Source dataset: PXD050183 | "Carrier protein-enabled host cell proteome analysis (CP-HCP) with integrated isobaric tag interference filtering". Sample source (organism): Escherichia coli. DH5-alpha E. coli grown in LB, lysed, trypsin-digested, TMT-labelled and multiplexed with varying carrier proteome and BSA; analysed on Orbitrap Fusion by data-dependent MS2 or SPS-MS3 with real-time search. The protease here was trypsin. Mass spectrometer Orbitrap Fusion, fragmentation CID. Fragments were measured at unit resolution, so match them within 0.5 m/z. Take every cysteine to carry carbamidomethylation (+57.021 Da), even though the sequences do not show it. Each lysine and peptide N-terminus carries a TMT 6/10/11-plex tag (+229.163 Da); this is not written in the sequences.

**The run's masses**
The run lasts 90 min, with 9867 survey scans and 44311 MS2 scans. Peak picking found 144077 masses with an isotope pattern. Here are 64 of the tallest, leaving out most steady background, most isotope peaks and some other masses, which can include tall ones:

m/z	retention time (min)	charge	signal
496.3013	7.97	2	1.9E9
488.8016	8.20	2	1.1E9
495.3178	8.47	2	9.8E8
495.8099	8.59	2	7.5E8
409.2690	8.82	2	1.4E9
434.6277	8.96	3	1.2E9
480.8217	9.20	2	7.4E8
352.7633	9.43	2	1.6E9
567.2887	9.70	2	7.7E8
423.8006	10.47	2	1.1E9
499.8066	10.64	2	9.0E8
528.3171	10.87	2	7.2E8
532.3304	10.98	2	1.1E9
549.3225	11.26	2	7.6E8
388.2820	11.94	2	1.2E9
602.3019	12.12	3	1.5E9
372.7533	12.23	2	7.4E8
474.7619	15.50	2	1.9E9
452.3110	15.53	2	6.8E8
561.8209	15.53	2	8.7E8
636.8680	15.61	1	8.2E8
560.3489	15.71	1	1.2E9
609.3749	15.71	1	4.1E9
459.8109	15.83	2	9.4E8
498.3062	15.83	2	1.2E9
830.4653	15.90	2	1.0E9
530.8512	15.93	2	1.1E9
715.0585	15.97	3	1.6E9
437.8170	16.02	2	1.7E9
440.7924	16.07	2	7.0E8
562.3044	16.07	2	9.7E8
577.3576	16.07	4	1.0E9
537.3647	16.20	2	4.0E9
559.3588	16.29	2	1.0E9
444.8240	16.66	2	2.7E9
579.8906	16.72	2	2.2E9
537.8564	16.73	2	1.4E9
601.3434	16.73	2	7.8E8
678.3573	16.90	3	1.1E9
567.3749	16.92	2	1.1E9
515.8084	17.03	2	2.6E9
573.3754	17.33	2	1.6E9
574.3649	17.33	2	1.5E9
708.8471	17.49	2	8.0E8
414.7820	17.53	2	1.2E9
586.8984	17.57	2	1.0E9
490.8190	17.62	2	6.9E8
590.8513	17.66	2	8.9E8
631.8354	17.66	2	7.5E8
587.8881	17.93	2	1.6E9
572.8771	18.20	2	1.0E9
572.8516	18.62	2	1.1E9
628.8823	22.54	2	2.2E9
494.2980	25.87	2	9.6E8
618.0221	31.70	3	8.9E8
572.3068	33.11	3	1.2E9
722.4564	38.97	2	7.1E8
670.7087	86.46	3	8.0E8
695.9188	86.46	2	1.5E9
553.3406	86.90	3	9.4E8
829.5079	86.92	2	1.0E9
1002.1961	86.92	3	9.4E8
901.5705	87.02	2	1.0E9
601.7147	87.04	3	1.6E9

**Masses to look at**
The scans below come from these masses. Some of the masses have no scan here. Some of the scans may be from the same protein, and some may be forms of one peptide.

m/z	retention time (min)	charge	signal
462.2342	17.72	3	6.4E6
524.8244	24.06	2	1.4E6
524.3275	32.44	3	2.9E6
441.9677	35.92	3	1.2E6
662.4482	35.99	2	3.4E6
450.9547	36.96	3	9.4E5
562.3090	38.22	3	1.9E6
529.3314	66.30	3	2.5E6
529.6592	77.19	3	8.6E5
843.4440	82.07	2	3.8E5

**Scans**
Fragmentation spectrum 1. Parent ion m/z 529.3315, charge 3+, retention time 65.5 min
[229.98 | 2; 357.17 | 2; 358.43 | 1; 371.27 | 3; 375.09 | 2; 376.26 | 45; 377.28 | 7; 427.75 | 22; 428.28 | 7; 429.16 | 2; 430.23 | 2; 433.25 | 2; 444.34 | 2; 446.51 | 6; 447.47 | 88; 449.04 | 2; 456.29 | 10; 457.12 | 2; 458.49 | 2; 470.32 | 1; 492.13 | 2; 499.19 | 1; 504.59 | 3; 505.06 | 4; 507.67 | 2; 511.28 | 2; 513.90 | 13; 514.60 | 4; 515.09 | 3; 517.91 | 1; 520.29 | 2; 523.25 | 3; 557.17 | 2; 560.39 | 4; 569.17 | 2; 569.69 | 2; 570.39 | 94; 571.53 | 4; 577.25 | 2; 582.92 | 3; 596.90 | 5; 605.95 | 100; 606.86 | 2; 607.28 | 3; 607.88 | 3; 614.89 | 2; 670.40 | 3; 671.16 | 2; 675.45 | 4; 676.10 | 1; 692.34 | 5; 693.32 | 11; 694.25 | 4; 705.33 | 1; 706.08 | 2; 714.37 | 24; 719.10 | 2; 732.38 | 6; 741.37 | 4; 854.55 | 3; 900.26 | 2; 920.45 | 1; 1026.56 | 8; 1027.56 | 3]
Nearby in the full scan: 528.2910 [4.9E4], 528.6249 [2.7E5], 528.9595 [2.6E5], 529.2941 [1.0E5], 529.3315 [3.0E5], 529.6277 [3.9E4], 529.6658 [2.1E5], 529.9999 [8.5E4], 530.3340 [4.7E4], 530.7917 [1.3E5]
Proposed sequence: NNVLALGDLAK, confident, 99%
Annotated peaks: 371.27: b5^2 | 376.26: y1 | 377.28: y1+i | 427.75: b6^2 | 447.47: b7-18^2 or y2 | 456.29: b7^2 | 513.90: b8^2 | 560.39: y3 | 570.39: b9^2 | 596.90: b10-18^2 | 605.95: b10^2 | 670.40: b4 | 675.45: y4 | 714.37: y5-18 | 732.38: y5 | 741.37: b5 | 854.55: b6 | 1026.56: b8 | 1027.56: b8+i

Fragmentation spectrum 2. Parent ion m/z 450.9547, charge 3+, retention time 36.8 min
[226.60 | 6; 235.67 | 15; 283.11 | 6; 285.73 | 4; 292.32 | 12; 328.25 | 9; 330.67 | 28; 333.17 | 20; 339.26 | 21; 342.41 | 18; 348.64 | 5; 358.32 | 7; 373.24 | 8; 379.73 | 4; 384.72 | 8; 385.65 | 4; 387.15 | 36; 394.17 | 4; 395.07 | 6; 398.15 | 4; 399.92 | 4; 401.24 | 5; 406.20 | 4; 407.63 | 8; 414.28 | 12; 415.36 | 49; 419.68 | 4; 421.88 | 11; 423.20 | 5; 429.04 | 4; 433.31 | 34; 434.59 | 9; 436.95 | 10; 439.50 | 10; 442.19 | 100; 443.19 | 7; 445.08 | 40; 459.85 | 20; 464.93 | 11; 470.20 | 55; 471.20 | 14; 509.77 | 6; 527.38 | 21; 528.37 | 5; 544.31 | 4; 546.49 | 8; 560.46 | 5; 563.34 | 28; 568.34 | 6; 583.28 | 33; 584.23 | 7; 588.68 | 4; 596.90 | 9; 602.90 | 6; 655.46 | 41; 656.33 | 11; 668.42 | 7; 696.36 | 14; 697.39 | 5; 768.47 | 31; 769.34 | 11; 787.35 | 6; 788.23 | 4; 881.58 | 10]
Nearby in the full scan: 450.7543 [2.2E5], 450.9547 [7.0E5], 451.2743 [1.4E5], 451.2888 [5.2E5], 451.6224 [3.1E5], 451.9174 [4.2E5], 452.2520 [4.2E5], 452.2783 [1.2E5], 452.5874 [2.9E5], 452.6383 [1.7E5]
Proposed sequence: IALQILHTGR, confident, 99%
Annotated peaks: 235.67: y4^2 | 292.32: y5^2 | 333.17: y3 | 348.64: y6^2 | 384.72: b5^2 | 414.28: b2 | 445.08: precursor-18^3 | 470.20: y4 | 471.20: y4+i | 509.77: b7^2 | 527.38: b3 | 528.37: b3+i | 560.46: b8^2 | 583.28: y5 | 584.23: y5+i | 655.46: b4 | 656.33: b4+i | 696.36: y6 | 697.39: y6+i | 768.47: b5 | 769.34: b5+i | 881.58: b6

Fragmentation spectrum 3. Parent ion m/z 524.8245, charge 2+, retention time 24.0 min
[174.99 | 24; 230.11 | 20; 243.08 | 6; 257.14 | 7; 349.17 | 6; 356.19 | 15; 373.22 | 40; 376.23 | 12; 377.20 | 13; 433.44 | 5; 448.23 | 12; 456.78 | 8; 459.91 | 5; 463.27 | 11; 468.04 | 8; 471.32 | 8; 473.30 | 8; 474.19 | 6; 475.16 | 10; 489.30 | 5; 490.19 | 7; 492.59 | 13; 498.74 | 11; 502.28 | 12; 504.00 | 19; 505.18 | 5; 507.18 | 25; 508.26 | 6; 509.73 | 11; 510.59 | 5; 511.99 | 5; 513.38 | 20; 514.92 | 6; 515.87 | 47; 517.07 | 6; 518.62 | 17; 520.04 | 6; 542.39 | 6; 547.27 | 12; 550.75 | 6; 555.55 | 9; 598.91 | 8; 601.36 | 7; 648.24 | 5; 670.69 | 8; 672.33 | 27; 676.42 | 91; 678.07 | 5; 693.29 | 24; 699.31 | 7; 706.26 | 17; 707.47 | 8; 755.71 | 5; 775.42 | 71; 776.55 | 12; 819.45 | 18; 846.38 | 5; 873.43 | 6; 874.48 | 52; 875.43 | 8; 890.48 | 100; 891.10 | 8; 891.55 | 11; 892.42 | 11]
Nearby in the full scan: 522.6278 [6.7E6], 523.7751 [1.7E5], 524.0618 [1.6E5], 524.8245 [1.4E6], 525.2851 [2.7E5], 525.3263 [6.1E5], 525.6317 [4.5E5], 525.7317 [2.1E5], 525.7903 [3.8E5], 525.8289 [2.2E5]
Proposed sequence: FAVEVVR, confident, 99%
Annotated peaks: 174.99: y1 | 257.14: y2-17 | 349.17: a1 | 356.19: y3-17 | 373.22: y3 | 377.20: b1 | 448.23: b2 | 502.28: y4 | 515.87: precursor-18^2 | 547.27: b3 | 601.36: y5 | 672.33: y6 | 676.42: b4 | 775.42: b5 | 776.55: b5+i | 874.48: b6 | 875.43: b6+i

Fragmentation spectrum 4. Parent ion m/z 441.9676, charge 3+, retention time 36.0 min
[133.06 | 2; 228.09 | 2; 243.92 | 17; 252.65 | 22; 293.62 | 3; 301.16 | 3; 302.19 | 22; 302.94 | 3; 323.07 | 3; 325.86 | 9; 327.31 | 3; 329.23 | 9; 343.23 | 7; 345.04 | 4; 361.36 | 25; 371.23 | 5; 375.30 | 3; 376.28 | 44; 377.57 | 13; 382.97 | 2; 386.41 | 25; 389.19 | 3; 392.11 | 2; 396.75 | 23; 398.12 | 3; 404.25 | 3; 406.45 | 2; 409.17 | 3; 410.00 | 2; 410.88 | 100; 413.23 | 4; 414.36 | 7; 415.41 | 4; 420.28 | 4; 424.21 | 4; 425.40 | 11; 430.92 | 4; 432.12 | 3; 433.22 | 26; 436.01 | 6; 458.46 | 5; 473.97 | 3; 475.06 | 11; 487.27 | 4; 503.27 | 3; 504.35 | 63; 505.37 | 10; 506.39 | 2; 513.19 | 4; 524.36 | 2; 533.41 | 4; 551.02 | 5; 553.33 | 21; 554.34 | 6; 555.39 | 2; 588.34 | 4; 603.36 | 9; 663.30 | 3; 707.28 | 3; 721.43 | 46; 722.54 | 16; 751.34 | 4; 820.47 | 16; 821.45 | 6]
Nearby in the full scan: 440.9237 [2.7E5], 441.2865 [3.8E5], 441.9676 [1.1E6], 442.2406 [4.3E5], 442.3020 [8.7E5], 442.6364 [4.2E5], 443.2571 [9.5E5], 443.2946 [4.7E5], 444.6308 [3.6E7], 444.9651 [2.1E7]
Proposed sequence: PILPAVQK, confident, 98%
Annotated peaks: 252.65: y2^2 | 302.19: y3^2 | 325.86: b4^2 | 327.31: b1 | 361.36: b5^2 | 376.28: y1 | 386.41: y5^2 | 410.88: b6^2 | 475.06: b7^2 | 487.27: y2-17 | 504.35: y2 | 505.37: y2+i | 553.33: b3 | 554.34: b3+i | 603.36: y3 | 721.43: b5 | 722.54: b5+i | 820.47: b6 | 821.45: b6+i

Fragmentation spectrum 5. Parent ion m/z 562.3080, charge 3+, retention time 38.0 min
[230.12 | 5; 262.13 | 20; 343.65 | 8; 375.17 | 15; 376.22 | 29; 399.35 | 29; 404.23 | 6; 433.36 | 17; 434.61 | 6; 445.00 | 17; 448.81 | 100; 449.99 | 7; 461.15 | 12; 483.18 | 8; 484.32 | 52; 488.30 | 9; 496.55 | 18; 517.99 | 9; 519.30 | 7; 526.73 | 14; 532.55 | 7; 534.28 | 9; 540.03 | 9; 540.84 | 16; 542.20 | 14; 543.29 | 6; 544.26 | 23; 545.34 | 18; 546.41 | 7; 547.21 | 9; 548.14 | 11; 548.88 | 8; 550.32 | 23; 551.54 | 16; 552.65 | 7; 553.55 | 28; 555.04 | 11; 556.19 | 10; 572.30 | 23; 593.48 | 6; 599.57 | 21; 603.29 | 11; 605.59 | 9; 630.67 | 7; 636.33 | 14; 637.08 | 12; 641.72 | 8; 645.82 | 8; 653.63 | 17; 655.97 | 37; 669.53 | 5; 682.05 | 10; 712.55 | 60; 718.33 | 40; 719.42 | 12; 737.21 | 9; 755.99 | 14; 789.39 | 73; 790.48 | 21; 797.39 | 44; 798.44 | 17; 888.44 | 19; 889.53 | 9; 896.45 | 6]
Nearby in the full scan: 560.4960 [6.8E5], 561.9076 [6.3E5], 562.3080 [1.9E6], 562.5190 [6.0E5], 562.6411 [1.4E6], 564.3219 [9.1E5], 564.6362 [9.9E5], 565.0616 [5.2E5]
Proposed sequence: INDPQVADDILSR, confident, 99%
Annotated peaks: 262.13: y2 | 375.17: y3 | 445.00: y8^2 | 448.81: b6^2 | 484.32: b7^2 | 488.30: y4 | 544.26: a3 | 572.30: b3 | 599.57: b9^2 | 603.29: y5 | 655.97: b10^2 | 669.53: b4 | 712.55: b11^2 | 718.33: y6 | 719.42: y6+i | 755.99: b12^2 | 789.39: y7 | 790.48: y7+i | 797.39: b5 | 798.44: b5+i | 888.44: y8 | 889.53: y8+i | 896.45: b6

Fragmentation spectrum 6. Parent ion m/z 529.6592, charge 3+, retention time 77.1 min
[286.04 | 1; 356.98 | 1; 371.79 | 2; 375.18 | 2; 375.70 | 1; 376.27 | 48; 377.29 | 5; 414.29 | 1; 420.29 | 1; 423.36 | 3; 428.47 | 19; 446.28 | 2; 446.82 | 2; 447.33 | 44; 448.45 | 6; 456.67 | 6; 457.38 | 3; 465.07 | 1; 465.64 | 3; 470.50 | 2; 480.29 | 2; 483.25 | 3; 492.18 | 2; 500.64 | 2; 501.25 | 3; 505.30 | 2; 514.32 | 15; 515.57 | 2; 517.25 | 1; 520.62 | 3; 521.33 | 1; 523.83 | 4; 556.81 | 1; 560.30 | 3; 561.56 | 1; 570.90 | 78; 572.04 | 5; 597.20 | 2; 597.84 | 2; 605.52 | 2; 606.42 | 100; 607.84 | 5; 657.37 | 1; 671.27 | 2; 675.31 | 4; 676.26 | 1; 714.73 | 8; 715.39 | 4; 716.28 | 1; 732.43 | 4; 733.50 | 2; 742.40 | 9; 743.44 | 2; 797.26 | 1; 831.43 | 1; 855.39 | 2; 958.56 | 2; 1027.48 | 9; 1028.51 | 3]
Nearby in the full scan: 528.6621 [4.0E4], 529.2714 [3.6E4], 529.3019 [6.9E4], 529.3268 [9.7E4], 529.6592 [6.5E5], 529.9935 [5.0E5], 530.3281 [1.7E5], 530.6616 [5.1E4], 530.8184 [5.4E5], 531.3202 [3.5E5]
Compared with scan 1, this peptide measures about 0.98 Da heavier. Shared peaks include scan 1's b7^2, b8^2, b10^2, y1, y3, y4 and y5.
Proposed sequence: NN(deam)VLALGDLAK, possible, 50%; or N(deam)NVLALGDLAK, possible, 45%
Annotated peaks (first sequence): 371.79: b5^2 | 376.27: y1 | 377.29: y1+i | 423.36: y6^2 | 428.47: b6^2 | 447.33: y2 | 448.45: y2+i | 456.67: b7^2 | 514.32: b8^2 | 515.57: y8^2 | 560.30: y3 | 570.90: b9^2 | 606.42: b10^2 | 675.31: y4 | 676.26: y4+i | 715.39: y5-17 | 716.28: y5-17+i | 732.43: y5 | 733.50: y5+i | 742.40: b5 | 743.44: b5+i | 855.39: b6 | 1027.48: b8 | 1028.51: b8+i

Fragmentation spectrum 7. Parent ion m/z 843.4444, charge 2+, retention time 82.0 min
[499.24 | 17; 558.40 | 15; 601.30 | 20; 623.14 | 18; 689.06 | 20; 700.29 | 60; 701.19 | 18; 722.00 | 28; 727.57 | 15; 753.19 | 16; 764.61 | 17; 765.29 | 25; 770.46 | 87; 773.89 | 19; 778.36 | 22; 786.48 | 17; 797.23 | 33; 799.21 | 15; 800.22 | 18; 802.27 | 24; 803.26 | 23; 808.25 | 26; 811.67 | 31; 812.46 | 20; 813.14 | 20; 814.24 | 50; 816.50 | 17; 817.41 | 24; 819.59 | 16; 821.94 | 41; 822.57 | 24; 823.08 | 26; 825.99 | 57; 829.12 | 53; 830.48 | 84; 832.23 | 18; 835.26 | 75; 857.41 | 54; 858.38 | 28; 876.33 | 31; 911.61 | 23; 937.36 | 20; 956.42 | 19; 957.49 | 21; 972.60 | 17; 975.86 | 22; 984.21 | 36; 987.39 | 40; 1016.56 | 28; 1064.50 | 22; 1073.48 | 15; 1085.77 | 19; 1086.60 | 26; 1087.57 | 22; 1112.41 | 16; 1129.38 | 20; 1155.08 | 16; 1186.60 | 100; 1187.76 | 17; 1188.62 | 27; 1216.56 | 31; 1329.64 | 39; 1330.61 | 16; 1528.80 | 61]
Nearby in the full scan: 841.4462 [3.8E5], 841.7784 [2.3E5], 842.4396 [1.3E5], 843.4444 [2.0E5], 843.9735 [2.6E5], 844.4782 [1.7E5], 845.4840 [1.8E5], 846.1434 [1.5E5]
Proposed sequence: none found

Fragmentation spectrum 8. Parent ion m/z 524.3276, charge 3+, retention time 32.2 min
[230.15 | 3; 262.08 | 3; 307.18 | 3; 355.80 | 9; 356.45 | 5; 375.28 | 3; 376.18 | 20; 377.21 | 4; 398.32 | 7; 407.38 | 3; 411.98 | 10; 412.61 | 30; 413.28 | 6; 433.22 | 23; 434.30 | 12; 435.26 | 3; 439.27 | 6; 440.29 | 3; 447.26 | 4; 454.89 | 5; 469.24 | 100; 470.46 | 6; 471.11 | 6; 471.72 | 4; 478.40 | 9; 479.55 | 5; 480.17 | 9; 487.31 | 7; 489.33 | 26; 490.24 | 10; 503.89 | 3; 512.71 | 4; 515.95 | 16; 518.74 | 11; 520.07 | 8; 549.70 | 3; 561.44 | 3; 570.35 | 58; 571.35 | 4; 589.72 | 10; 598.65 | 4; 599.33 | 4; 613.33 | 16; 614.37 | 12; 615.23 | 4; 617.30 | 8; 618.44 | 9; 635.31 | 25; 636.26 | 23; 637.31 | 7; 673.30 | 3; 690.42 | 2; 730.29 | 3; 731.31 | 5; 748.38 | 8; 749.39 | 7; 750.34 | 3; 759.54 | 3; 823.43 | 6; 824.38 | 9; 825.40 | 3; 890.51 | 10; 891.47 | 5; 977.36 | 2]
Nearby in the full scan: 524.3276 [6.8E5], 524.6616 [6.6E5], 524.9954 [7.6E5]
Proposed sequence: ALAQPLIDSGK, confident, 99%
Annotated peaks: 355.80: b5^2 | 376.18: y1 | 377.21: y1+i | 412.61: b6^2 | 433.22: y2 | 469.24: b7^2 | 480.17: y7^2 | 613.33: b4 | 617.30: y4-18 | 635.31: y4 | 748.38: y5 | 823.43: b6

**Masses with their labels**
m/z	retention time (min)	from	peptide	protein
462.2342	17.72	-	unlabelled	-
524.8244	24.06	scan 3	FAVEVVR	fadH
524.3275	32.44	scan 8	ALAQPLIDSGK	fadH
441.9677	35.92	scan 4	PILPAVQK	fadH
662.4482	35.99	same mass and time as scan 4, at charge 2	PILPAVQK	fadH
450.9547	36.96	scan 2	IALQILHTGR	fadH
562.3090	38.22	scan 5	INDPQVADDILSR	fadH
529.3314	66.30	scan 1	NNVLALGDLAK	ycaC
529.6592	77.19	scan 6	NN(deam)VLALGDLAK (site uncertain)	ycaC
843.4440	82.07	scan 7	unlabelled	-

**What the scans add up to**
- Scans 2, 3, 4, 5 and 8: 5 peptides of 2,4-dienoyl-CoA reductase [(2E)-enoyl-CoA-producing] (fadH, P42593). These scans cover residues 98-107, 194-200, 290-302, 367-374 and 632-642 of its 672 residues.